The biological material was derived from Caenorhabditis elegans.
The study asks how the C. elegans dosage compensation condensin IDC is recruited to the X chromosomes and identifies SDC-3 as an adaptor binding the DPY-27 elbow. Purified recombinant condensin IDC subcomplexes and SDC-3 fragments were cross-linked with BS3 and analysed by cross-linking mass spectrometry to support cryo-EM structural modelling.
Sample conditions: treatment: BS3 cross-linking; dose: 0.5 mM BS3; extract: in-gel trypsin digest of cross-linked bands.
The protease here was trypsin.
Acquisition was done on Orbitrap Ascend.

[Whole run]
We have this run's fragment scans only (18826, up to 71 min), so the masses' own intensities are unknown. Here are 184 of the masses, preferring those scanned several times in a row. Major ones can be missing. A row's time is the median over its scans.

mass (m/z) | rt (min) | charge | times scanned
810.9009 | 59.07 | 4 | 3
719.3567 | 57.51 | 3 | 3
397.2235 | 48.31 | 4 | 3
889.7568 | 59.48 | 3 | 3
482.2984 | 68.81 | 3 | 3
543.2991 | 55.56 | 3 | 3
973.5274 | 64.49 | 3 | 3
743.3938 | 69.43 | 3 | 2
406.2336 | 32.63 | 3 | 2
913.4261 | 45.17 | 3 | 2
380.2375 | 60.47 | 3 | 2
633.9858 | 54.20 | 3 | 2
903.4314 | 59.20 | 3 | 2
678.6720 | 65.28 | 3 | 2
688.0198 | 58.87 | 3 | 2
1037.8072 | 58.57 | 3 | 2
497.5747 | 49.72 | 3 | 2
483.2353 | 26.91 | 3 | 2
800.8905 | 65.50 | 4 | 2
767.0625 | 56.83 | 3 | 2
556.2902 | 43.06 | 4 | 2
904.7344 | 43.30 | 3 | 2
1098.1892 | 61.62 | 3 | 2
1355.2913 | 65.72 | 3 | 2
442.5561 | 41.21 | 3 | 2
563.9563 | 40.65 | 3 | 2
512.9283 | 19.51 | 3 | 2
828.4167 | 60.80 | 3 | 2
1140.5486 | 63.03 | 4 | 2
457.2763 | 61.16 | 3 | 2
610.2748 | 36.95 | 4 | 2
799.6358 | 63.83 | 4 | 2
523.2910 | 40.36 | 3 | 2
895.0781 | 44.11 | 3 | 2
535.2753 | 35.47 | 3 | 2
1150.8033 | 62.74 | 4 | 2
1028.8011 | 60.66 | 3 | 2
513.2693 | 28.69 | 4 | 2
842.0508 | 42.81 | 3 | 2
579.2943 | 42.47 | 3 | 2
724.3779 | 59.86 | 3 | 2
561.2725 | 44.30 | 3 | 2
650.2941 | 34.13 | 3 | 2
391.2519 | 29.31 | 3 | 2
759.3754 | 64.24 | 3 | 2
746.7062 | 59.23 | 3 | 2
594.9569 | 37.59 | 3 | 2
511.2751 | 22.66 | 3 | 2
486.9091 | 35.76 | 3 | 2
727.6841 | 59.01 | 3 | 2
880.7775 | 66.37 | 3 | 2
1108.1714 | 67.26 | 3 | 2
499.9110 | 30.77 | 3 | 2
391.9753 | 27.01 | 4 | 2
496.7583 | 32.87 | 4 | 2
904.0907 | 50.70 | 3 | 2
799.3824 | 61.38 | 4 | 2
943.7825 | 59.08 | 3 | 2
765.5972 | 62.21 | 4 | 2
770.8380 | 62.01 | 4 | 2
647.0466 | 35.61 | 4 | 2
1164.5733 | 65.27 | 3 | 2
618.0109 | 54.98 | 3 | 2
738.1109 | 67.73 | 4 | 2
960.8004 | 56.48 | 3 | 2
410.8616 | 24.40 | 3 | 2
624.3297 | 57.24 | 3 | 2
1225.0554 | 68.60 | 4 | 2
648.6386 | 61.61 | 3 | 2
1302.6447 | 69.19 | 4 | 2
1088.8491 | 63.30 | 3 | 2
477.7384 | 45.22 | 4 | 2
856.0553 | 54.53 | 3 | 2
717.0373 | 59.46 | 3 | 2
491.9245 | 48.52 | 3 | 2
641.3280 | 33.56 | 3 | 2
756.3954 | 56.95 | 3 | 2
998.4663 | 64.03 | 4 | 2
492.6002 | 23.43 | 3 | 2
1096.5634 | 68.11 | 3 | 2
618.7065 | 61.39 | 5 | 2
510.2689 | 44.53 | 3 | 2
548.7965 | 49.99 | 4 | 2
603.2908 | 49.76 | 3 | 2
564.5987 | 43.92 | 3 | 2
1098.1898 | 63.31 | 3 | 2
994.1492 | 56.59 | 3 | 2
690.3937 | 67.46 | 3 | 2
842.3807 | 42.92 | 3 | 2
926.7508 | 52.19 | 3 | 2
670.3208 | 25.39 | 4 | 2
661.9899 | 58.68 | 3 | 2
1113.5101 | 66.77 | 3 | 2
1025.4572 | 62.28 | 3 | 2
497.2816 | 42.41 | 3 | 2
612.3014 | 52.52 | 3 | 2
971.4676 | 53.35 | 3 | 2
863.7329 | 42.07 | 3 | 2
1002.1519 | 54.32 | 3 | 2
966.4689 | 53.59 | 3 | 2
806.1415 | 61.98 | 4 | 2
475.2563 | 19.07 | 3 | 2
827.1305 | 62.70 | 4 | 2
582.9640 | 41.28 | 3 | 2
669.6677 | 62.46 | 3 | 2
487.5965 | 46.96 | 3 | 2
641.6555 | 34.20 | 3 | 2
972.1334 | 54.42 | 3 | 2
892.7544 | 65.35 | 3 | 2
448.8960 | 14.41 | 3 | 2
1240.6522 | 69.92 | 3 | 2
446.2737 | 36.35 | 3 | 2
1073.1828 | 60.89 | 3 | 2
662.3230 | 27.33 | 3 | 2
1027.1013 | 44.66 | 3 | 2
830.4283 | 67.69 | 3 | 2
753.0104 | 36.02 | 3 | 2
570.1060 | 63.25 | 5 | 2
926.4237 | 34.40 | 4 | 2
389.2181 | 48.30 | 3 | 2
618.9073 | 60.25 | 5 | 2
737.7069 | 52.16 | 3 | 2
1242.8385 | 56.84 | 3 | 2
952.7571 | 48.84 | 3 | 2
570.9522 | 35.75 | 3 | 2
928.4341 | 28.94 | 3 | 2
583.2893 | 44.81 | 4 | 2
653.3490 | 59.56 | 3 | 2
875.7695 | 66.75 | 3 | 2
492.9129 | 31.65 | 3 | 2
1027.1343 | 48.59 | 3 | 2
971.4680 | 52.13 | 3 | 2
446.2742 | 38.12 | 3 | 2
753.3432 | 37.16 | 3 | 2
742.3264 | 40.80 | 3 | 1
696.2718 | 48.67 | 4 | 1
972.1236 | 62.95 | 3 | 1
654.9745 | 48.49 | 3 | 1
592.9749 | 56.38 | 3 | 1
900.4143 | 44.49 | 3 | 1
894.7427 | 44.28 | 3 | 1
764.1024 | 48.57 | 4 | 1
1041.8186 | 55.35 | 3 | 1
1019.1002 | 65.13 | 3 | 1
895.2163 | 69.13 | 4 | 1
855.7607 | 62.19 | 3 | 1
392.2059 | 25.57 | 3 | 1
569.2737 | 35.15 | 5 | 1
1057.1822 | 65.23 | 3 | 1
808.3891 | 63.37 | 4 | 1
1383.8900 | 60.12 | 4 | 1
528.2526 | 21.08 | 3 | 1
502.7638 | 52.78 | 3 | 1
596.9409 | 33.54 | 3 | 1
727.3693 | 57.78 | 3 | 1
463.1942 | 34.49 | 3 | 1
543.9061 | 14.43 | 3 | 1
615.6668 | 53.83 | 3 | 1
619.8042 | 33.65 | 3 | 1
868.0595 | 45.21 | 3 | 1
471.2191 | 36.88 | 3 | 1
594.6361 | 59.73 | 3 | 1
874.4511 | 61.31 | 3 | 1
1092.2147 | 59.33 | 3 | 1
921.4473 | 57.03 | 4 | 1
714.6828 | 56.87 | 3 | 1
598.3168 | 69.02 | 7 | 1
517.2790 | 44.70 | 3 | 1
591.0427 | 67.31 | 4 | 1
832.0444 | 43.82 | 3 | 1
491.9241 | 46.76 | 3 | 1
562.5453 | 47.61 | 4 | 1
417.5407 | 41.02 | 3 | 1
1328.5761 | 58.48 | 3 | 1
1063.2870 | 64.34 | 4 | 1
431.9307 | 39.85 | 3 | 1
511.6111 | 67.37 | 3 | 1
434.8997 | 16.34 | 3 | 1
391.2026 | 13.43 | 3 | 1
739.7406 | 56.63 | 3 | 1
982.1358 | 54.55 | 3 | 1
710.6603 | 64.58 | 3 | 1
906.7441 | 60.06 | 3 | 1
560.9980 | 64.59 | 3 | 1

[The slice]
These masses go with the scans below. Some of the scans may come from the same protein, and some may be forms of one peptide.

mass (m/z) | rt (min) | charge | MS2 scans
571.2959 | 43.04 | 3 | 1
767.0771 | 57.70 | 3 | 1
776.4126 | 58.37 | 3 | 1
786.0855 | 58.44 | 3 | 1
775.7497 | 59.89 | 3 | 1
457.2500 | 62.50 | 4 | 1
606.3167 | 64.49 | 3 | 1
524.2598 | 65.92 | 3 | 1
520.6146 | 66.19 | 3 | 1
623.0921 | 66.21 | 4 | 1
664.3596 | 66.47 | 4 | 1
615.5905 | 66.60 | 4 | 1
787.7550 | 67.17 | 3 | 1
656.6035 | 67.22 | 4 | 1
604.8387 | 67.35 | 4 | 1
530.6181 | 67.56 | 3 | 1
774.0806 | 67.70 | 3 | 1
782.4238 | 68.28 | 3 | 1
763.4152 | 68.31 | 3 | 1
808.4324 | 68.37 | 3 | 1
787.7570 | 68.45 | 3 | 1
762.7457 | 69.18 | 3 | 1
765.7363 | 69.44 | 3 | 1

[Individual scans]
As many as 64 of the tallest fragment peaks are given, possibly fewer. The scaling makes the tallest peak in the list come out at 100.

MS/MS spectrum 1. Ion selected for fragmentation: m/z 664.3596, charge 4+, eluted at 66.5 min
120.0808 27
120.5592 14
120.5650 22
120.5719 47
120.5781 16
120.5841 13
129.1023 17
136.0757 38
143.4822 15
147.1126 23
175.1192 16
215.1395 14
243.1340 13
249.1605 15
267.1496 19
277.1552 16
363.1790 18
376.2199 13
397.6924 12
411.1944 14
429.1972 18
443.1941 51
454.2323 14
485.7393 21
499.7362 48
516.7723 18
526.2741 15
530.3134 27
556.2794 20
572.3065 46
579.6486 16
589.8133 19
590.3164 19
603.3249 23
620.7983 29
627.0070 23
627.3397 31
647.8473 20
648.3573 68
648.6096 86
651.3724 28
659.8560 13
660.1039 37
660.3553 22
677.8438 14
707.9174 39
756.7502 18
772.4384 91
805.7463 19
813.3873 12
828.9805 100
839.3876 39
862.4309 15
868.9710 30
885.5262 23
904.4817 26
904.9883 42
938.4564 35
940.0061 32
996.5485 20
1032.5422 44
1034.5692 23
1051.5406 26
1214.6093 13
Putative IDs:
  H[Carbamidomethyl]RM[Oxidation]INC[Carbamidomethyl]LLELLELRVDTVAGTK (very weak)
  [Carbamidomethyl]-HRM[Oxidation]INC[Carbamidomethyl]LLELLELRVDTVAGTK (very weak)
Source protein: Condensin complex subunit 1 (dpy-28, Q9U2M1), if the peptide is right
What each peak is (best match):
129.1023  y1-18
147.1126  y1
363.1790  b5^2+
376.2199  y4
443.1941  b6^2+
499.7362  b7^2+
530.3134  y10^2+
556.2794  b8^2+
620.7983  b9^2+
648.3573  parent-64^4+
648.6096  parent-64^4+ M+1
651.3724  y12^2+
659.8560  parent-18^4+
660.1039  parent-17^4+
660.3553  parent-17^4+ M+1
707.9174  y13^2+
772.4384  y14^2+
828.9805  y15^2+
885.5262  y16^2+

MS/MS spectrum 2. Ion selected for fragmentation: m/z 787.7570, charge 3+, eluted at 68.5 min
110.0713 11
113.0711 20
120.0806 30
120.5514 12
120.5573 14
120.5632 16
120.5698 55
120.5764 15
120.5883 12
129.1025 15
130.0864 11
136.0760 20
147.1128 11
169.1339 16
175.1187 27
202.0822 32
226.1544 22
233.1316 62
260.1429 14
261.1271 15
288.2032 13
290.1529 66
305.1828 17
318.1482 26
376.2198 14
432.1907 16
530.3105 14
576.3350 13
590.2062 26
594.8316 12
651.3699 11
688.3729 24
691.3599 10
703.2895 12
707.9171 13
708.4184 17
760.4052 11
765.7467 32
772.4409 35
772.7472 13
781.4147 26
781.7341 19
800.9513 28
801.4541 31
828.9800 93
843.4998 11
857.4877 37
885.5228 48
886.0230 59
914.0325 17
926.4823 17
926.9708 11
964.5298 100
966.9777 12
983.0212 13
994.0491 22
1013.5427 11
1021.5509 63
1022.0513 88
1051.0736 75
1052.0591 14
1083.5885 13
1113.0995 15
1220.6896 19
Putative IDs:
  M[Oxidation]INC[Carbamidomethyl]LLE[Carbamidomethyl]LLELRVDTVAGTK (weak)
  [Carbamidomethyl]-M[Oxidation]INC[Carbamidomethyl]LLELLELRVDTVAGTK (very weak)
Source protein: Condensin complex subunit 1 (dpy-28, Q9U2M1), if the peptide is right
What each peak is (best match):
129.1025  y1-18
130.0864  y1-17
147.1128  y1
233.1316  a2
261.1271  b2
305.1828  y3
376.2198  y4
530.3105  y10^2+
576.3350  y6
594.8316  y11^2+
651.3699  y12^2+
691.3599  y7
707.9171  y13^2+
708.4184  y13^2+ M+1
800.9513  y14^2+
801.4541  y14^2+ M+1
857.4877  y15^2+
914.0325  y16^2+
994.0491  y17^2+
1051.0736  y18^2+

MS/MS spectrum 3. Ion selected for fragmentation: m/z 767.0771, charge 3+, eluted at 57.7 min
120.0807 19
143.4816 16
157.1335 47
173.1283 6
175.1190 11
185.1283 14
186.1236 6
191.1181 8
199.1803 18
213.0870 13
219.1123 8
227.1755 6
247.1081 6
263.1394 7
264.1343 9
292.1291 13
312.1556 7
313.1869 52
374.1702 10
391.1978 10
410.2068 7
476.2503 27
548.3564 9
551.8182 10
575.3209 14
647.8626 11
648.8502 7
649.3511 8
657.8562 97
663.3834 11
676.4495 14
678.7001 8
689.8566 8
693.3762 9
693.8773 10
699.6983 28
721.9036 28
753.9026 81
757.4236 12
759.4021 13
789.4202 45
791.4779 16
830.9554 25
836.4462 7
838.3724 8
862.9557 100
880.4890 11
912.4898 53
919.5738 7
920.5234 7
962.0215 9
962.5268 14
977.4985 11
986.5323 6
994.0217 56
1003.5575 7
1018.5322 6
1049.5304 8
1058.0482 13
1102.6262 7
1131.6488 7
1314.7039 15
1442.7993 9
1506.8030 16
Putative IDs: no peptide assigned

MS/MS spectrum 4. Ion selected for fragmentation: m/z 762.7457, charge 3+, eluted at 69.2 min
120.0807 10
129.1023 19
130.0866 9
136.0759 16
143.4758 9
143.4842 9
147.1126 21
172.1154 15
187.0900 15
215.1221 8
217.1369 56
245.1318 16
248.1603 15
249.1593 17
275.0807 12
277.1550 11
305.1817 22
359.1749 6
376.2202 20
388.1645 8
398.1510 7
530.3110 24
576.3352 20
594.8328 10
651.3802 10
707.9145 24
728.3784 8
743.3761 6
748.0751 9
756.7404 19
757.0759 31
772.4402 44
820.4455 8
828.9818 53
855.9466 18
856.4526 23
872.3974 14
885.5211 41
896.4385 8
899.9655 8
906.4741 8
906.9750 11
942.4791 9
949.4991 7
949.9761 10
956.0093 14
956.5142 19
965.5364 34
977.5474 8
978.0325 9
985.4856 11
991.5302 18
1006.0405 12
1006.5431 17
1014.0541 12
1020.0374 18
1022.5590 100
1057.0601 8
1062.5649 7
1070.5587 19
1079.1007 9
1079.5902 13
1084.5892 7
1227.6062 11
Putative IDs: no reliable match

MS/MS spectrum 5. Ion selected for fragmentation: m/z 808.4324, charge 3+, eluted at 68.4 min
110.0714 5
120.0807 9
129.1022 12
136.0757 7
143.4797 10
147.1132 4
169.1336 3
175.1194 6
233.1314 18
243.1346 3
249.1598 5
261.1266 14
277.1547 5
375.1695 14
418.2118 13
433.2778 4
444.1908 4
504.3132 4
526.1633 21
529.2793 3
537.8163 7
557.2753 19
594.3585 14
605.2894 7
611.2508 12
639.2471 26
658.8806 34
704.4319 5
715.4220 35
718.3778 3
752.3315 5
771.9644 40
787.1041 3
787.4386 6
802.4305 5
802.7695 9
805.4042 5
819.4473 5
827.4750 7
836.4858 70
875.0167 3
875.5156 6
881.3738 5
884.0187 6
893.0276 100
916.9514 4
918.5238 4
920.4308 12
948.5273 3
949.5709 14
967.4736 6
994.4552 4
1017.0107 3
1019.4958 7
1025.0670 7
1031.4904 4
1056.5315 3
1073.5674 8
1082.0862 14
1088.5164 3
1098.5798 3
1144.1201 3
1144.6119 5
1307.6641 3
Putative IDs:
  M[Oxidation]INC[Trioxidation]LLELLELRVDTVAGTKK (strong)
Source protein: Condensin complex subunit 1 (dpy-28, Q9U2M1)
What each peak is:
129.1022  y1-18
147.1132  y1
233.1314  a2
243.1346  LE internal
261.1266  b2
375.1695  b3
433.2778  y4
504.3132  y5
526.1633  b4
537.8163  y10^2+
594.3585  y11^2+
611.2508  a5
639.2471  b5
658.8806  y12^2+
704.4319  y7
715.4220  y13^2+
752.3315  b6
771.9644  y14^2+
787.1041  parent-64^3+
787.4386  parent-64^3+ M+1
802.4305  parent-18^3+
802.7695  parent-18^3+ M+1
827.4750  y15-18^2+
836.4858  y15^2+
881.3738  b7
884.0187  y16-18^2+
893.0276  y16^2+
918.5238  y9
949.5709  y17^2+
994.4552  b8
1025.0670  y18^2+
1073.5674  y19-17^2+
1082.0862  y19^2+

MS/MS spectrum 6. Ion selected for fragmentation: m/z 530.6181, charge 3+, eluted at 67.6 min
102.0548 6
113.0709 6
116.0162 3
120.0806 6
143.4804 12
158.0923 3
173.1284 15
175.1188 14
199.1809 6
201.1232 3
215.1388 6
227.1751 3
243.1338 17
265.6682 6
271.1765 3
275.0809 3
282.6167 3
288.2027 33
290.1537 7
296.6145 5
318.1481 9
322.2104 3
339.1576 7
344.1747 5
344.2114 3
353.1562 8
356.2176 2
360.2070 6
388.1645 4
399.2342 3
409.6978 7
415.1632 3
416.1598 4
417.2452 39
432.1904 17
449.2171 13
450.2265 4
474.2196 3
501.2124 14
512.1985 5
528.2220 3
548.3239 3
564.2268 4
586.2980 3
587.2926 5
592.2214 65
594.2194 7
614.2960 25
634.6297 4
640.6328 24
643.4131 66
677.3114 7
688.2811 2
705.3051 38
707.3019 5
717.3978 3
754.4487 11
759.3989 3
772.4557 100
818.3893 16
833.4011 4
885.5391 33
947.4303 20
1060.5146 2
Putative IDs:
  [Carbamidomethyl]-M[Oxidation]INC[Carbamidomethyl]LLELLELR (moderate)
Source protein: Condensin complex subunit 1 (dpy-28, Q9U2M1), if the peptide is right
What each peak is:
102.0548  imm. E
158.0923  y1-17
175.1188  y1
199.1809  LL-28 internal
215.1388  LE-28 internal
227.1751  LL internal
243.1338  LE internal
265.6682  y4^2+
271.1765  y2-17
275.0809  NC[Carbamidomethyl] internal
288.2027  y2
290.1537  a2
318.1481  b2
322.2104  y5^2+
356.2176  LLE internal
388.1645  INC[Carbamidomethyl] internal
399.2342  y3-18
415.1632  b3-17
417.2452  y3
432.1904  b3
528.2220  b4-64
564.2268  a4
592.2214  b4
643.4131  y5
677.3114  a5
688.2811  b5-17
705.3051  b5
754.4487  y6-18
772.4557  y6
818.3893  b6
885.5391  y7
947.4303  b7
1060.5146  b8

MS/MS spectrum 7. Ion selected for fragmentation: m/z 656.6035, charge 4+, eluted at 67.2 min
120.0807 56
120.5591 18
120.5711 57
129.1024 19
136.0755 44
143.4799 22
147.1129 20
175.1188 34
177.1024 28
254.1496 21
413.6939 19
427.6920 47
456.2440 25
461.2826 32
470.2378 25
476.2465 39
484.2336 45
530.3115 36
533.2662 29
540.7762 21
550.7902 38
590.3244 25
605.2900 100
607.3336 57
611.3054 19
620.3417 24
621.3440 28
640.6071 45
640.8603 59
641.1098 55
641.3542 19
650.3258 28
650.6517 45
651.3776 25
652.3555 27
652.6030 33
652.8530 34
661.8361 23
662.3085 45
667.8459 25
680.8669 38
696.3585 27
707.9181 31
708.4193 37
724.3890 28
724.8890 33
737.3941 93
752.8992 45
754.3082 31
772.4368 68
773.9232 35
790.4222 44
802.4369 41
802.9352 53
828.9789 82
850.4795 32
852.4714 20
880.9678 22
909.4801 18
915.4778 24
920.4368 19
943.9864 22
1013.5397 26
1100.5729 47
Putative IDs:
  [Delta:H(2)C(2)]-HRM[Oxidation]INC[Carbamidomethyl]LLELLELRVDTVAGTK (very weak)
Source protein: Condensin complex subunit 1 (dpy-28, Q9U2M1), if the peptide is right
What each peak is:
129.1024  y1-18
147.1129  y1
427.6920  b6^2+
484.2336  b7^2+
530.3115  y10^2+
540.7762  b8^2+
605.2900  b9^2+
640.6071  parent-64^4+
640.8603  parent-64^4+ M+1
641.1098  parent-64^4+ M+2
651.3776  y12^2+
652.3555  parent-17^4+
652.6030  parent-17^4+ M+1
652.8530  parent-17^4+ M+2
661.8361  b10^2+
707.9181  y13^2+
708.4193  y13^2+ M+1
772.4368  y14^2+
790.4222  y8
828.9789  y15^2+

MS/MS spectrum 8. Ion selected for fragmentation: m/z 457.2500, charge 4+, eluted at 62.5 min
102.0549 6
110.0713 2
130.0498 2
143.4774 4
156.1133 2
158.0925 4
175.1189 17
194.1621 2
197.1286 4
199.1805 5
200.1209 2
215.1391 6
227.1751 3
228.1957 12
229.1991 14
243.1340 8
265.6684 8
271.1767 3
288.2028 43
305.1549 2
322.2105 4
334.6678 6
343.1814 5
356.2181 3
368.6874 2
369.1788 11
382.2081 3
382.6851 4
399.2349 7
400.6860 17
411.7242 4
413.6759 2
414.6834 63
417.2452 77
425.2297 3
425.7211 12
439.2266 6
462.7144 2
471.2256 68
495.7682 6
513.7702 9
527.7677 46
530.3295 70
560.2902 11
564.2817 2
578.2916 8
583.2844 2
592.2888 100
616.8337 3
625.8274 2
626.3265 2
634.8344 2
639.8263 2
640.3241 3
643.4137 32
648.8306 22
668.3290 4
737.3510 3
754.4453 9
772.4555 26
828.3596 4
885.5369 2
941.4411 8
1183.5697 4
Putative IDs:
  HRM[Oxidation]INC[Carbamidomethyl]LLELLELR (very strong)
Source protein: Condensin complex subunit 1 (dpy-28, Q9U2M1)
What each peak is:
102.0549  imm. E
110.0713  imm. H
158.0925  y1-17
175.1189  y1
199.1805  LL-28 internal
200.1209  y3-18^2+
215.1391  LE-28 internal
227.1751  LL internal
243.1340  LE internal
265.6684  y4^2+
271.1767  y2-17
288.2028  y2
322.2105  y5^2+
334.6678  b5^2+
356.2181  LLE internal
399.2349  y3-18
414.6834  b6^2+
417.2452  y3
462.7144  b7-17^2+
471.2256  b7^2+
527.7677  b8^2+
530.3295  y4
583.2844  b9-18^2+
592.2888  b9^2+
639.8263  b10-18^2+
640.3241  b10-18^2+ M+1
643.4137  y5
648.8306  b10^2+
668.3290  b5
754.4453  y6-18
772.4555  y6
828.3596  b6
885.5369  y7
941.4411  b7
1183.5697  b9

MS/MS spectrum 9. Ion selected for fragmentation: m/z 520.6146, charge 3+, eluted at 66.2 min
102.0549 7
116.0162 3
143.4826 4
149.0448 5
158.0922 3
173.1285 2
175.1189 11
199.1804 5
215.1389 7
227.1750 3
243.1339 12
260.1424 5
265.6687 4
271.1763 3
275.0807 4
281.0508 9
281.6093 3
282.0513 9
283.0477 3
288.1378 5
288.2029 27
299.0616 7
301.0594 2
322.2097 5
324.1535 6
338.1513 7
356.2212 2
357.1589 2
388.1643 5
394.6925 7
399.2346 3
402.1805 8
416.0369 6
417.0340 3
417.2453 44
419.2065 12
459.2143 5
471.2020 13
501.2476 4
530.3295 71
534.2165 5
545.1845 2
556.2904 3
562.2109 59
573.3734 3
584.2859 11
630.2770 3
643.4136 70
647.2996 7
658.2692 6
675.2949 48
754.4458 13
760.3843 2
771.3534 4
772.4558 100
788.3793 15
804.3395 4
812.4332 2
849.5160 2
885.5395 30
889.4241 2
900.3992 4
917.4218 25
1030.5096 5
Against scan 8, the neutral mass is about 266.15 Da lighter. Shared peaks include that scan's y2, y3, y4, y4^2+, y5, y5^2+, y6 and y7. Shifted by that mass: that scan's b5 to 402.1805 (b3 here), b6 to 562.2109 (b4 here), b7 to 675.2949 (b5 here), b9 to 917.4218 (b7 here).
Putative IDs:
  [Carbamyl]-MINC[Carbamidomethyl]LLELLELR (moderate)
Source protein: Condensin complex subunit 1 (dpy-28, Q9U2M1), if the peptide is right
What each peak is:
102.0549  imm. E
158.0922  y1-17
175.1189  y1
199.1804  LL-28 internal
215.1389  LE-28 internal
227.1750  LL internal
243.1339  LE internal
260.1424  a2
265.6687  y4^2+
271.1763  y2-17
275.0807  NC[Carbamidomethyl] internal
288.1378  b2
288.2029  y2
322.2097  y5^2+
388.1643  INC[Carbamidomethyl] internal
399.2346  y3-18
402.1805  b3
417.2453  y3
501.2476  INC[Carbamidomethyl]L internal
530.3295  y4
534.2165  a4
545.1845  b4-17
562.2109  b4
643.4136  y5
647.2996  a5
658.2692  b5-17
675.2949  b5
754.4458  y6-18
760.3843  a6
771.3534  b6-17
772.4558  y6
788.3793  b6
885.5395  y7
889.4241  a7
900.3992  b7-17
917.4218  b7
1030.5096  b8

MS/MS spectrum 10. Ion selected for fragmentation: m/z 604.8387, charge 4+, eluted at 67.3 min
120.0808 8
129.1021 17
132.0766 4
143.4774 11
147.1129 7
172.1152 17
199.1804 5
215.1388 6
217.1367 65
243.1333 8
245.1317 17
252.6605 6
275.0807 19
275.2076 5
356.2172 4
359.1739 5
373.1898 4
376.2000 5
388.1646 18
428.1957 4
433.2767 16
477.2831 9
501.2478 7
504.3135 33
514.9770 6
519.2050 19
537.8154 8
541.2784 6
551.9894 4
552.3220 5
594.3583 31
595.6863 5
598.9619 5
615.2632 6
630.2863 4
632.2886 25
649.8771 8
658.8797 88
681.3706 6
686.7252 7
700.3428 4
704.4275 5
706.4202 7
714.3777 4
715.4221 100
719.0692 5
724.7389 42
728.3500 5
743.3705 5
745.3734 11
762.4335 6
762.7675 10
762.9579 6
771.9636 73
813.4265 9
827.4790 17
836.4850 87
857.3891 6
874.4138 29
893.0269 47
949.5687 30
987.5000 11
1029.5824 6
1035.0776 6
Against scan 5, this peptide measures about 6.95 Da lighter. Recurring here: scan 5's y10^2+, y11^2+, y12^2+, y13^2+, y14^2+, y15^2+, y16^2+ and y17^2+. Shifted by that mass: that scan's b4 to 519.2050, b5 to 632.2886, b6 to 745.3734, b7 to 874.4138, b8 to 987.5000.
Putative IDs:
  MINC[Carbamidomethyl]LLELLELRVDTVAGTKK (very strong)
Source protein: Condensin complex subunit 1 (dpy-28, Q9U2M1)
What each peak is:
129.1021  y1-18
147.1129  y1
215.1388  LE-28 internal
217.1367  a2
243.1333  LE internal
245.1317  b2
252.6605  y5^2+
275.0807  NC[Carbamidomethyl] internal
275.2076  y2
356.2172  LLE internal
359.1739  b3
388.1646  INC[Carbamidomethyl] internal
433.2767  y4
477.2831  y13^3+
501.2478  INC[Carbamidomethyl]L internal
504.3135  y5
514.9770  y14^3+
519.2050  b4
537.8154  y10^2+
594.3583  y11^2+
595.6863  y16^3+
615.2632  b5-17
632.2886  b5
649.8771  y12-18^2+
658.8797  y12^2+
686.7252  y18^3+
704.4275  y7
706.4202  y13-18^2+
715.4221  y13^2+
724.7389  y19^3+
728.3500  b6-17
745.3734  b6
762.4335  y20^3+
762.7675  y20^3+ M+1
762.9579  y14-18^2+
771.9636  y14^2+
827.4790  y15-18^2+
836.4850  y15^2+
857.3891  b7-17
874.4138  b7
893.0269  y16^2+
949.5687  y17^2+
987.5000  b8
1029.5824  y18^2+

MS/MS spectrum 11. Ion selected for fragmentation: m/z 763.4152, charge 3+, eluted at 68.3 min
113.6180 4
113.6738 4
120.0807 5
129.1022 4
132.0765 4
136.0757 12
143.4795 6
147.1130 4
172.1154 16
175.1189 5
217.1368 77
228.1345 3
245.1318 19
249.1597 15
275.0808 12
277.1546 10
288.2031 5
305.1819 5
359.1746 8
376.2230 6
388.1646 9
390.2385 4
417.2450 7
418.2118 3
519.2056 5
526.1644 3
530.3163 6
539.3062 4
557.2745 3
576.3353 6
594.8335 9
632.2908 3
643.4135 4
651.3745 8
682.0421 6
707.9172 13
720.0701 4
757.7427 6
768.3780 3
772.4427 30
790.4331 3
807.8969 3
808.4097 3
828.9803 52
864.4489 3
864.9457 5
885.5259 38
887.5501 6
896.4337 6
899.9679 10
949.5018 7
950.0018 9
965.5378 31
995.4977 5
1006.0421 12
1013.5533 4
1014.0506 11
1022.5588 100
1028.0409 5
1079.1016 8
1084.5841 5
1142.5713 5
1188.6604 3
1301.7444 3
Against scan 10, this peptide measures about 128.10 Da lighter. Shared peaks include that scan's b2, b3, b4, b5 and y1. Shifted by that mass, divided by the ion's charge: scan 10's y4 to 305.1819 (y3 here), y7 to 576.3353 (y6 here), y11^2+ to 530.3163 (y10^2+ here), y12^2+ to 594.8335 (y11^2+ here), y13^2+ to 651.3745 (y12^2+ here).
Putative IDs:
  MINC[Carbamidomethyl]LLELLELRVDTVAGTK (very strong)
Source protein: Condensin complex subunit 1 (dpy-28, Q9U2M1)
What each peak is:
129.1022  y1-18
147.1130  y1
217.1368  a2
228.1345  IN internal
245.1318  b2
275.0808  NC[Carbamidomethyl] internal
305.1819  y3
359.1746  b3
376.2230  y4
388.1646  INC[Carbamidomethyl] internal
519.2056  b4
530.3163  y10^2+
576.3353  y6
594.8335  y11^2+
632.2908  b5
651.3745  y12^2+
682.0421  y18^3+
707.9172  y13^2+
757.7427  parent-17^3+
772.4427  y14^2+
790.4331  y8
828.9803  y15^2+
885.5259  y16^2+
965.5378  y17^2+
1013.5533  y18-18^2+
1014.0506  y18-17^2+
1022.5588  y18^2+
1079.1016  y19^2+
1188.6604  y11
1301.7444  y12

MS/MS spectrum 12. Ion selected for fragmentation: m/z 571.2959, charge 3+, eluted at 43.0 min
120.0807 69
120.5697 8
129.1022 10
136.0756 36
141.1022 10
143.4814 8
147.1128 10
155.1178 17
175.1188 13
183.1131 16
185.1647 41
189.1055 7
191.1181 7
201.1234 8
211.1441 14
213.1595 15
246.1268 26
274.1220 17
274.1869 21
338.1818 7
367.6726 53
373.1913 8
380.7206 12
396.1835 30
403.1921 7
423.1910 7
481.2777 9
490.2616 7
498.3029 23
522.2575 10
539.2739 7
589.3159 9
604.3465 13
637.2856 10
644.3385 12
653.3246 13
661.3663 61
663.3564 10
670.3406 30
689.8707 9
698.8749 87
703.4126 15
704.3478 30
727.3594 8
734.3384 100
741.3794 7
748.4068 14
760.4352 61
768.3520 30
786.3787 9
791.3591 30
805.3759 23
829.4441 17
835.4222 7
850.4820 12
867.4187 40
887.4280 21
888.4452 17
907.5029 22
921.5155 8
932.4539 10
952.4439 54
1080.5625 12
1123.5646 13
Putative IDs:
  K[Carbamidomethyl]AIQYVFAPDVM[Oxidation]EK (weak)
  [Carbamidomethyl]-KAIQYVFAPDVM[Oxidation]EK (very weak)
Source protein: Condensin complex subunit 1 (dpy-28, Q9U2M1), if the peptide is right
What each peak is (best match):
120.0807  b2-18^2+
120.5697  b2-17^2+
129.1022  y1-18
136.0756  imm. Y
147.1128  y1
367.6726  y6^2+
380.7206  b6^2+
403.1921  y7^2+
423.1910  y3
481.2777  b4-17
498.3029  b4
522.2575  y4
637.2856  y5
644.3385  b5-17
661.3663  b5
670.3406  y6-64
734.3384  y6
741.3794  y7-64
760.4352  b6
805.3759  y7
888.4452  y8-64
907.5029  b7
952.4439  y8

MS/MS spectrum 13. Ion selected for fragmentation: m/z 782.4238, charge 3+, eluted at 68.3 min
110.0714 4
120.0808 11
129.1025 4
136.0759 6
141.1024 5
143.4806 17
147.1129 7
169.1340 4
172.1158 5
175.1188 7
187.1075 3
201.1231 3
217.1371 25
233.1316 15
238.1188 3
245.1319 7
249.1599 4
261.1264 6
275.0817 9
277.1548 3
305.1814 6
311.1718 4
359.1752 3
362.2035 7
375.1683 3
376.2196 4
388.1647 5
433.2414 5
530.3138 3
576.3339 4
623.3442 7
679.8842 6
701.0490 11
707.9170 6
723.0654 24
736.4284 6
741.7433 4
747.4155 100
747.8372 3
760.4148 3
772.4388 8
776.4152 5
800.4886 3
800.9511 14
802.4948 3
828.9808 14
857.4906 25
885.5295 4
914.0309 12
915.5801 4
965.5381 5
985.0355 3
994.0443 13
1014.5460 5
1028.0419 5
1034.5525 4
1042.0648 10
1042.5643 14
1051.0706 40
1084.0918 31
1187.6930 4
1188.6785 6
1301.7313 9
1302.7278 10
Putative IDs:
  MINC[Carbamidomethyl]LLELLE[Carbamidomethyl]LRVDTVAGTK (weak)
  MINC[Carbamidomethyl]LLELLELRVD[Carbamidomethyl]TVAGTK (very weak)
  MINC[Carbamidomethyl]LLE[Carbamidomethyl]LLELRVDTVAGTK (very weak)
Source protein: Condensin complex subunit 1 (dpy-28, Q9U2M1), if the peptide is right
What each peak is (best match):
129.1025  y1-18
147.1129  y1
217.1371  a2
245.1319  b2
305.1814  y3
359.1752  b3
376.2196  y4
388.1647  INC[Carbamidomethyl] internal
530.3138  y10^2+
576.3339  y6
623.3442  y11^2+
679.8842  y12^2+
701.0490  y18^3+
736.4284  y13^2+
776.4152  parent-18^3+
800.9511  y14^2+
857.4906  y15^2+
914.0309  y16^2+
985.0355  y17-18^2+
994.0443  y17^2+
1042.0648  y18-18^2+
1042.5643  y18-17^2+
1051.0706  y18^2+

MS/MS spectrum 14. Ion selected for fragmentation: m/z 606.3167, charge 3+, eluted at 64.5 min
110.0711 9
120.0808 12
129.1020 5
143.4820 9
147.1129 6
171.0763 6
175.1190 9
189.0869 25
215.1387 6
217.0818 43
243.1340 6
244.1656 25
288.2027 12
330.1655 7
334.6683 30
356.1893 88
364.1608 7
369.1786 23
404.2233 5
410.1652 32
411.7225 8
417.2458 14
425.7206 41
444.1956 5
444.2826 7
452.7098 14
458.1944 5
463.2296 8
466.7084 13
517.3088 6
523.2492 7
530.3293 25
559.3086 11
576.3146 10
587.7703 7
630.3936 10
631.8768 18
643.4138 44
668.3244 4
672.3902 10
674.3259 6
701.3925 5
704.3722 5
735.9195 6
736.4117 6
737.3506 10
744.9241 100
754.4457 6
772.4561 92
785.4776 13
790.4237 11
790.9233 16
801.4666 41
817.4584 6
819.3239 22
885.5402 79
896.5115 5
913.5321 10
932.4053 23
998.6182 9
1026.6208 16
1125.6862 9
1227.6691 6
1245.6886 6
Compared with scan 8, this peptide measures about 9.04 Da lighter. Recurring here: scan 8's b5^2+, y1, y2, y3, y4, y5, y6 and y7. Moved by the same mass, divided by the ion's charge: scan 8's b6 to 819.3239, b6^2+ to 410.1652, b7 to 932.4053, b7^2+ to 466.7084, b8^2+ to 523.2492.
Putative IDs:
  HRM[Oxidation]INC[Trioxidation]LLELLELR (strong)
Source protein: Condensin complex subunit 1 (dpy-28, Q9U2M1)
What each peak is:
110.0711  imm. H
175.1190  y1
288.2027  y2
334.6683  b5^2+
410.1652  b6^2+
417.2458  y3
458.1944  b7-17^2+
466.7084  b7^2+
523.2492  b8^2+
530.3293  y4
587.7703  b9^2+
643.4138  y5
668.3244  b5
754.4457  y6-18
772.4561  y6
819.3239  b6
885.5402  y7
932.4053  b7
998.6182  y8

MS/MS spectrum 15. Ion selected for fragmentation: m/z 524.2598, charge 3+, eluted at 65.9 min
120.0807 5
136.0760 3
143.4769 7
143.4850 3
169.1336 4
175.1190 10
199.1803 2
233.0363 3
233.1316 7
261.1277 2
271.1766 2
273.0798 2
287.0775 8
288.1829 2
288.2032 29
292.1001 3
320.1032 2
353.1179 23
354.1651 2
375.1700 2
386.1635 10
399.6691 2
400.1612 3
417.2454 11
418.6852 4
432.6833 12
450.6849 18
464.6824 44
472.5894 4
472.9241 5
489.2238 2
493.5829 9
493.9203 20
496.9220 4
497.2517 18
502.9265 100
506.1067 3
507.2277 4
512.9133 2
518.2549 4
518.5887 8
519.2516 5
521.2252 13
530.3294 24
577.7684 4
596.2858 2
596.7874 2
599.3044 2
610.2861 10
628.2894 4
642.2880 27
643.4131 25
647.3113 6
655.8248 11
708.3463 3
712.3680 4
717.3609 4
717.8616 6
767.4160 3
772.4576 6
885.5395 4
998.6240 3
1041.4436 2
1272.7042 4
Putative IDs: no peptide assigned

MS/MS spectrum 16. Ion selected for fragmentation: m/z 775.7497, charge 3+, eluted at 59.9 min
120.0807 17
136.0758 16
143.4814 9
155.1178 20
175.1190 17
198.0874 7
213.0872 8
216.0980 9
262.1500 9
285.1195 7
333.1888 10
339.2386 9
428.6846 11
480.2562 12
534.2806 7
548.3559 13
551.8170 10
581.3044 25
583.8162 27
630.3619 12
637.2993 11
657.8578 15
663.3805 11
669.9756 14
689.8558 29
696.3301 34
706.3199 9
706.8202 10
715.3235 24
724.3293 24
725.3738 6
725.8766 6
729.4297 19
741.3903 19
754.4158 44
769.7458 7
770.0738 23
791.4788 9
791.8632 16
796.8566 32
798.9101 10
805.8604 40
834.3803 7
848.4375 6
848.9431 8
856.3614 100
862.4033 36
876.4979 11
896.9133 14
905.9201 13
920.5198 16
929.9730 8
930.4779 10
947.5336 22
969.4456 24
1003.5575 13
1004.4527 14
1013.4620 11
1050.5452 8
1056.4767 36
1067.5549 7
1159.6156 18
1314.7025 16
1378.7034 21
Putative IDs:
  [Delta:H(2)C(2)]-KAIQYVFAPDVM[Oxidation]EKDFLLR (strong)
Source protein: Condensin complex subunit 1 (dpy-28, Q9U2M1)
What each peak is:
120.0807  imm. F
136.0758  imm. Y
155.1178  b1
175.1190  y1
339.2386  b3
534.2806  y8^2+
548.3559  y4
551.8170  y9-64^2+
583.8162  y9^2+
630.3619  b5
657.8578  y11-64^2+
663.3805  y5
689.8558  y11^2+
725.3738  y12^2+
725.8766  y12^2+ M+1
729.4297  b6
754.4158  parent-64^3+
769.7458  parent-18^3+
770.0738  parent-17^3+
791.4788  y6
798.9101  y13^2+
848.4375  y14^2+
848.9431  y14^2+ M+1
876.4979  b7
920.5198  y7
929.9730  y15^2+
930.4779  y15^2+ M+1
947.5336  b8
1003.5575  y8-64
1050.5452  y17^2+
1067.5549  y8
1159.6156  b10
1314.7025  y11-64
1378.7034  y11

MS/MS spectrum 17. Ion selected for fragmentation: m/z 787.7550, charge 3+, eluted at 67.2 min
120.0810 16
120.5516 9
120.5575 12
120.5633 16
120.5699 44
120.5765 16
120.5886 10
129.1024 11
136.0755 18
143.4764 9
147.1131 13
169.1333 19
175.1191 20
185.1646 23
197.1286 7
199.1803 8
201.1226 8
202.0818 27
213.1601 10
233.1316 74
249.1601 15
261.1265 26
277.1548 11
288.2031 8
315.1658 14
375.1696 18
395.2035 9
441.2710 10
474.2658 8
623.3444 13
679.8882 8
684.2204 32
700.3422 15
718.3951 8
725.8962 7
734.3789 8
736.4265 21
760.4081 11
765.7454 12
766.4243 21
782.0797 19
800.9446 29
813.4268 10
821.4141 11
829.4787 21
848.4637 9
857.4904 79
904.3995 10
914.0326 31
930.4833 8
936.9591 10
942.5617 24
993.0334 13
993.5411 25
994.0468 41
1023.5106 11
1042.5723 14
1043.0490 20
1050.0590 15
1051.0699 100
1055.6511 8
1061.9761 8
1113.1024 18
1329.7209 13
Putative IDs:
  M[Oxidation]INC[Carbamidomethyl]LLELLELRVD[Carbamidomethyl]TVAGTK (very weak)
  M[Oxidation]INC[Carbamidomethyl]LLELLE[Carbamidomethyl]LRVDTVAGTK (very weak)
Source protein: Condensin complex subunit 1 (dpy-28, Q9U2M1), if the peptide is right
What each peak is (best match):
129.1024  y1-18
147.1131  y1
197.1286  b2-64
201.1226  TV internal
233.1316  a2
261.1265  b2
375.1696  b3
623.3444  y11^2+
679.8882  y12^2+
736.4265  y13^2+
766.4243  parent-64^3+
782.0797  parent-17^3+
800.9446  y14^2+
857.4904  y15^2+
914.0326  y16^2+
994.0468  y17^2+
1051.0699  y18^2+

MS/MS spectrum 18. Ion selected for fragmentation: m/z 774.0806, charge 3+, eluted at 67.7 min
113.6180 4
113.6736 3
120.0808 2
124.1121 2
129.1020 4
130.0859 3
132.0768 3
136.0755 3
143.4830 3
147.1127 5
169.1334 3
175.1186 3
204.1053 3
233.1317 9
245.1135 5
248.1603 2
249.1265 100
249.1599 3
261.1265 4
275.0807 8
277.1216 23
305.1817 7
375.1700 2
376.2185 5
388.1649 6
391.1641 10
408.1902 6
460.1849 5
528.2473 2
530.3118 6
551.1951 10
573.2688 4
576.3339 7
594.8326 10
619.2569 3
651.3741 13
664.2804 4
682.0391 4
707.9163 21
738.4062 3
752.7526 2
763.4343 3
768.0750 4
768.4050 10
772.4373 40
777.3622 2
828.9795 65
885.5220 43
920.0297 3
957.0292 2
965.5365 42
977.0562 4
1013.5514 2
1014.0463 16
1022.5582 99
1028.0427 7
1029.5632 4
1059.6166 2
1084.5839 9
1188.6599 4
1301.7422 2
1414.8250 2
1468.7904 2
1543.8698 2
Relative to scan 11, the neutral mass is about 32.00 Da heavier. Recurring here: that scan's y12^2+, y13^2+, y14^2+, y15^2+, y16^2+, y17^2+, y18^2+ and y18^3+. Moved by the same mass: scan 11's b2 to 277.1216, b3 to 391.1641, b4 to 551.1951, b5 to 664.2804.
Putative IDs:
  M[Dioxidation]INC[Carbamidomethyl]LLELLELRVDTVAGTK (strong)
Source protein: Condensin complex subunit 1 (dpy-28, Q9U2M1)
What each peak is:
129.1020  y1-18
130.0859  y1-17
147.1127  y1
248.1603  y2
249.1265  a2
275.0807  NC[Carbamidomethyl] internal
277.1216  b2
305.1817  y3
376.2185  y4
388.1649  INC[Carbamidomethyl] internal
391.1641  b3
530.3118  y10^2+
551.1951  b4
576.3339  y6
594.8326  y11^2+
651.3741  y12^2+
664.2804  b5
682.0391  y18^3+
707.9163  y13^2+
763.4343  y14-18^2+
768.0750  parent-18^3+
768.4050  parent-17^3+
772.4373  y14^2+
777.3622  b6
828.9795  y15^2+
885.5220  y16^2+
957.0292  y17-17^2+
965.5365  y17^2+
1013.5514  y18-18^2+
1014.0463  y18-17^2+
1022.5582  y18^2+
1028.0427  b18-18^2+
1059.6166  y10
1188.6599  y11
1301.7422  y12
1414.8250  y13
1543.8698  y14

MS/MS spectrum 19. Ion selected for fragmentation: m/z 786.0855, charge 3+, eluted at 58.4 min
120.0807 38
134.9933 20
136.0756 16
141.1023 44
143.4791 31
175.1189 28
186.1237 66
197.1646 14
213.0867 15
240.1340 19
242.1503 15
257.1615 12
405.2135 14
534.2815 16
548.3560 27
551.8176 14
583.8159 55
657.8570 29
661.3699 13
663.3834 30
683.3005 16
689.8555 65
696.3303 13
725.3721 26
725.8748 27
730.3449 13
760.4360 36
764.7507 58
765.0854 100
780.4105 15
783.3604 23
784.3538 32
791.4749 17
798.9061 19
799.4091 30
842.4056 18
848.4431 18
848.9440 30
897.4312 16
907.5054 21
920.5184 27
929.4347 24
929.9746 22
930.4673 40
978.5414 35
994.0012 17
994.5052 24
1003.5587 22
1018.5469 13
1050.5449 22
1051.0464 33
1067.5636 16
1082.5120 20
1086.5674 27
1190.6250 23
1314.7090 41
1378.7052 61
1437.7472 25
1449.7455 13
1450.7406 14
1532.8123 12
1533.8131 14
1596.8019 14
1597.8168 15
Compared with scan 16, this peptide measures about 31.01 Da heavier. Recurring here: scan 16's y9^2+, y11, y11^2+, y12^2+, y13^2+, y14^2+, y15^2+ and y17^2+. Moved by the same mass: scan 16's b5 to 661.3699, b6 to 760.4360, b7 to 907.5054, b8 to 978.5414, b10 to 1190.6250.
Putative IDs:
  K[Carbamidomethyl]AIQYVFAPDVM[Oxidation]EKDFLLR (moderate)
  [Carbamidomethyl]-KAIQYVFAPDVM[Oxidation]EKDFLLR (very weak)
Source protein: Condensin complex subunit 1 (dpy-28, Q9U2M1)
What each peak is (best match):
120.0807  b2-18^2+
136.0756  imm. Y
175.1189  y1
213.0867  PD internal
240.1340  b2-17
242.1503  IQ internal
257.1615  b2
405.2135  IQY internal
534.2815  y8^2+
548.3560  y4
551.8176  y9-64^2+
583.8159  y9^2+
657.8570  y11-64^2+
661.3699  b5
663.3834  y5
689.8555  y11^2+
725.3721  y12^2+
725.8748  y12^2+ M+1
760.4360  b6
764.7507  parent-64^3+
765.0854  parent-64^3+ M+1
780.4105  parent-17^3+
791.4749  y6
798.9061  y13^2+
799.4091  y13^2+ M+1
848.4431  y14^2+
848.9440  y14^2+ M+1
907.5054  b7
920.5184  y7
929.9746  y15^2+
978.5414  b8
994.0012  y16^2+
994.5052  y16^2+ M+1
1003.5587  y8-64
1018.5469  y17-64^2+
1050.5449  y17^2+
1051.0464  y17^2+ M+1
1067.5636  y8
1190.6250  b10
1314.7090  y11-64
1378.7052  y11
1449.7455  y12
1450.7406  y12 M+1
1532.8123  y13-64
1533.8131  y13-64 M+1
1596.8019  y13
1597.8168  y13 M+1

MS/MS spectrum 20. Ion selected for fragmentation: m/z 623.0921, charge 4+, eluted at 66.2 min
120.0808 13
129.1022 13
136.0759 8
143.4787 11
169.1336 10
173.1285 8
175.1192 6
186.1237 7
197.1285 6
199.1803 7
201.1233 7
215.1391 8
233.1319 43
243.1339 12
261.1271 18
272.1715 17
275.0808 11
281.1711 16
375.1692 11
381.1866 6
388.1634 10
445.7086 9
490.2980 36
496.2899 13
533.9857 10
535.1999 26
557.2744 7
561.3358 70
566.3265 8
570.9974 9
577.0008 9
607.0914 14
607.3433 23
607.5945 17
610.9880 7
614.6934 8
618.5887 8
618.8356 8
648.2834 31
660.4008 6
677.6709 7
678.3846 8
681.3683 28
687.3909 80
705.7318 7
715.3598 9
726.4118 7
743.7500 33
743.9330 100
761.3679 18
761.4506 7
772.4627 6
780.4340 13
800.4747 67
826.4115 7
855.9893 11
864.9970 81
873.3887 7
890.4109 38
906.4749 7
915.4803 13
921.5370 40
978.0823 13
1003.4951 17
Putative IDs:
  M[Oxidation]INC[Carbamidomethyl]LLELLELRVDTVAGTK[Carbamidomethyl]K (moderate)
Source protein: Condensin complex subunit 1 (dpy-28, Q9U2M1), if the peptide is right
What each peak is:
129.1022  y1-18
173.1285  TV-28 internal
197.1285  b2-64
201.1233  TV internal
215.1391  LE-28 internal
233.1319  a2
243.1339  LE internal
261.1271  b2
275.0808  NC[Carbamidomethyl] internal
281.1711  y5^2+
375.1692  b3
388.1634  INC[Carbamidomethyl] internal
490.2980  y4
496.2899  y13^3+
533.9857  y14^3+
535.1999  b4
561.3358  y5
566.3265  y10^2+
577.0008  y15^3+
607.0914  parent-64^4+
607.3433  parent-64^4+ M+1
607.5945  parent-64^4+ M+2
614.6934  y16^3+
618.5887  parent-18^4+
618.8356  parent-17^4+
648.2834  b5
660.4008  y6
678.3846  y12-18^2+
687.3909  y12^2+
705.7318  y18^3+
743.7500  y19^3+
743.9330  y13^2+
761.3679  b6
761.4506  y7
800.4747  y14^2+
826.4115  b7-64
855.9893  y15-18^2+
864.9970  y15^2+
873.3887  b7-17
890.4109  b7
906.4749  b15-18^2+
915.4803  b15^2+
921.5370  y16^2+
978.0823  y17^2+
1003.4951  b8

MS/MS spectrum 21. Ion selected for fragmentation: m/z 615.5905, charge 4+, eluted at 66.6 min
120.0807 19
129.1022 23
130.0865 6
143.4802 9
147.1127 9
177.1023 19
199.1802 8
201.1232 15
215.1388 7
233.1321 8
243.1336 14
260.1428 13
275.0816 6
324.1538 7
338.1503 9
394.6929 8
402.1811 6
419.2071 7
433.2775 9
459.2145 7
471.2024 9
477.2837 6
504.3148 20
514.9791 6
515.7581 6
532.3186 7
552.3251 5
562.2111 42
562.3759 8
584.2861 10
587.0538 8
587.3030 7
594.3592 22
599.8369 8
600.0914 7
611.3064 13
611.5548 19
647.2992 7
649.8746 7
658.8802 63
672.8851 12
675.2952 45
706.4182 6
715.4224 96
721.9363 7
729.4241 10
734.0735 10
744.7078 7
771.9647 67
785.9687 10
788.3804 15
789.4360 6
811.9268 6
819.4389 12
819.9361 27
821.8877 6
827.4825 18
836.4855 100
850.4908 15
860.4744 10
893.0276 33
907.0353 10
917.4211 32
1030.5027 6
Against scan 10, this peptide measures about 43.01 Da heavier. The peaks in common include scan 10's y11^2+, y12^2+, y13^2+, y13^3+, y14^2+, y14^3+, y15^2+ and y16^2+. Shifted by that mass: that scan's b3 to 402.1811, b4 to 562.2111, b5 to 675.2952, b6 to 788.3804, b7 to 917.4211.
Putative IDs:
  [Carbamyl]-MINC[Carbamidomethyl]LLELLELRVDTVAGTKK (moderate)
Source protein: Condensin complex subunit 1 (dpy-28, Q9U2M1), if the peptide is right
What each peak is:
129.1022  y1-18
130.0865  y1-17
147.1127  y1
201.1232  TV internal
215.1388  LE-28 internal
243.1336  LE internal
260.1428  a2
275.0816  NC[Carbamidomethyl] internal
402.1811  b3
433.2775  y4
477.2837  y13^3+
504.3148  y5
514.9791  y14^3+
562.2111  b4
594.3592  y11^2+
647.2992  a5
649.8746  y12-18^2+
658.8802  y12^2+
675.2952  b5
706.4182  y13-18^2+
715.4224  y13^2+
771.9647  y14^2+
788.3804  b6
827.4825  y15-18^2+
836.4855  y15^2+
893.0276  y16^2+
917.4211  b7
1030.5027  b8

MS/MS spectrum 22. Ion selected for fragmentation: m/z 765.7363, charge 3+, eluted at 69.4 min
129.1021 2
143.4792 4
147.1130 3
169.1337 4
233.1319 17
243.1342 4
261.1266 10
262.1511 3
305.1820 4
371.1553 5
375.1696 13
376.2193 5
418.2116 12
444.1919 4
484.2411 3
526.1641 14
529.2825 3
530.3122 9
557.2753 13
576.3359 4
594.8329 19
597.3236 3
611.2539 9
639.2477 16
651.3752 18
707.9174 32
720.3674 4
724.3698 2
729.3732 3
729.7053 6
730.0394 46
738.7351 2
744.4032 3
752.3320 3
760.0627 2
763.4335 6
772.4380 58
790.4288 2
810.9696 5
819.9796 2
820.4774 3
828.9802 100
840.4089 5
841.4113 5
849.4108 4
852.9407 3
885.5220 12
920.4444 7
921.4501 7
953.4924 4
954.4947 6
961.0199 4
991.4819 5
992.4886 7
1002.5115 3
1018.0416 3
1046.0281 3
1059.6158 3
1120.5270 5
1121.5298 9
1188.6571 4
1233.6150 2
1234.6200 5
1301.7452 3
Against scan 5, the neutral mass is about 128.09 Da lighter. Recurring here: that scan's b2, b3, b4, b5, b6 and y1. Moved by the same mass, divided by the ion's charge: scan 5's y4 to 305.1820 (y3 here), y5 to 376.2193 (y4 here), y7 to 576.3359 (y6 here), y9 to 790.4288 (y8 here), y11^2+ to 530.3122 (y10^2+ here).
Putative IDs:
  M[Oxidation]INC[Trioxidation]LLELLELRVDTVAGTK (strong)
Source protein: Condensin complex subunit 1 (dpy-28, Q9U2M1)
What each peak is:
129.1021  y1-18
147.1130  y1
233.1319  a2
243.1342  LE internal
261.1266  b2
305.1820  y3
375.1696  b3
376.2193  y4
526.1641  b4
530.3122  y10^2+
576.3359  y6
594.8329  y11^2+
611.2539  a5
639.2477  b5
651.3752  y12^2+
707.9174  y13^2+
744.4032  parent-64^3+
752.3320  b6
760.0627  parent-17^3+
763.4335  y14-18^2+
772.4380  y14^2+
790.4288  y8
819.9796  y15-18^2+
820.4774  y15-18^2+ M+1
828.9802  y15^2+
885.5220  y16^2+
961.0199  y17^2+
1018.0416  y18^2+
1059.6158  y10
1188.6571  y11
1301.7452  y12

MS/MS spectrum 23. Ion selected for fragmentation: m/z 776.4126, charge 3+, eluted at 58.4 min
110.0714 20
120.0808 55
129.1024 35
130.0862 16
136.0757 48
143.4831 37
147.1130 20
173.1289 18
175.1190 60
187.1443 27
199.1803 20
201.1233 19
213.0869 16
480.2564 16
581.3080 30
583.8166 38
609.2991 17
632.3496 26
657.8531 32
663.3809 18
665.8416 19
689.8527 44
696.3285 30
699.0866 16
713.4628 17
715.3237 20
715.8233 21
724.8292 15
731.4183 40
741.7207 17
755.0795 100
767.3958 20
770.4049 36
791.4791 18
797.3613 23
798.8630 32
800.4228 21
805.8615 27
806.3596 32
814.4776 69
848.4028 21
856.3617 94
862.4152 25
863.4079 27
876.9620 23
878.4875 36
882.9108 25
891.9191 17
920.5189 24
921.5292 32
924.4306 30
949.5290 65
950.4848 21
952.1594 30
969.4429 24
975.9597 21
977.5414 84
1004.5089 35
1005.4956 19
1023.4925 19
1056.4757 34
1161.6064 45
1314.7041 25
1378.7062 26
Putative IDs: unidentified

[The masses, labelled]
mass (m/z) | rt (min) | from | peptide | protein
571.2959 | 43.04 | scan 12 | K[Carbamidomethyl]AIQYVFAPDVM[Oxidation]EK (only a guess) | dpy-28, if the peptide is right
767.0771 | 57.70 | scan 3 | not assigned | -
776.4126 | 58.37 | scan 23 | not assigned | -
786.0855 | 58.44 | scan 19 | K[Carbamidomethyl]AIQYVFAPDVM[Oxidation]EKDFLLR (site uncertain) | dpy-28
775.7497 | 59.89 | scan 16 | [Delta:H(2)C(2)]-KAIQYVFAPDVM[Oxidation]EKDFLLR | dpy-28
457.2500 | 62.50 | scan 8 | HRM[Oxidation]INC[Carbamidomethyl]LLELLELR | dpy-28
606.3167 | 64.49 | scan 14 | HRM[Oxidation]INC[Trioxidation]LLELLELR | dpy-28
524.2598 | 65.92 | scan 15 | not assigned | -
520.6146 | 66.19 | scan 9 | [Carbamyl]-MINC[Carbamidomethyl]LLELLELR (uncertain) | dpy-28, if the peptide is right
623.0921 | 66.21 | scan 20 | M[Oxidation]INC[Carbamidomethyl]LLELLELRVDTVAGTK[Carbamidomethyl]K (uncertain) | dpy-28, if the peptide is right
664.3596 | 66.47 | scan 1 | H[Carbamidomethyl]RM[Oxidation]INC[Carbamidomethyl]LLELLELRVDTVAGTK (only a guess) | dpy-28, if the peptide is right
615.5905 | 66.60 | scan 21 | [Carbamyl]-MINC[Carbamidomethyl]LLELLELRVDTVAGTKK (uncertain) | dpy-28, if the peptide is right
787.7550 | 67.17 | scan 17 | M[Oxidation]INC[Carbamidomethyl]LLELLELRVD[Carbamidomethyl]TVAGTK (only a guess) | dpy-28, if the peptide is right
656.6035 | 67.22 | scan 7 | [Delta:H(2)C(2)]-HRM[Oxidation]INC[Carbamidomethyl]LLELLELRVDTVAGTK (only a guess) | dpy-28, if the peptide is right
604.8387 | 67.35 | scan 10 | MINC[Carbamidomethyl]LLELLELRVDTVAGTKK | dpy-28
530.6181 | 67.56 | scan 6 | [Carbamidomethyl]-M[Oxidation]INC[Carbamidomethyl]LLELLELR (uncertain) | dpy-28, if the peptide is right
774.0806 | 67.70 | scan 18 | M[Dioxidation]INC[Carbamidomethyl]LLELLELRVDTVAGTK | dpy-28
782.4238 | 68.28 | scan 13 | MINC[Carbamidomethyl]LLELLE[Carbamidomethyl]LRVDTVAGTK (only a guess) | dpy-28, if the peptide is right
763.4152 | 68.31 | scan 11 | MINC[Carbamidomethyl]LLELLELRVDTVAGTK | dpy-28
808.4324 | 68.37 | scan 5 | M[Oxidation]INC[Trioxidation]LLELLELRVDTVAGTKK | dpy-28
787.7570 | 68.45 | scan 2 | M[Oxidation]INC[Carbamidomethyl]LLE[Carbamidomethyl]LLELRVDTVAGTK (only a guess) | dpy-28, if the peptide is right
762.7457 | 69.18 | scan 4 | not assigned | -
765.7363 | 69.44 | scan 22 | M[Oxidation]INC[Trioxidation]LLELLELRVDTVAGTK | dpy-28

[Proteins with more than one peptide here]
- Scans 5, 8, 10, 11, 14, 16, 18, 19 and 22: 4 peptides of Condensin complex subunit 1 (dpy-28, Q9U2M1). These scans cover residues 206-247 of its 1499 residues. Scans 1, 2, 6, 7, 9, 12, 13, 17, 20 and 21 may belong here too.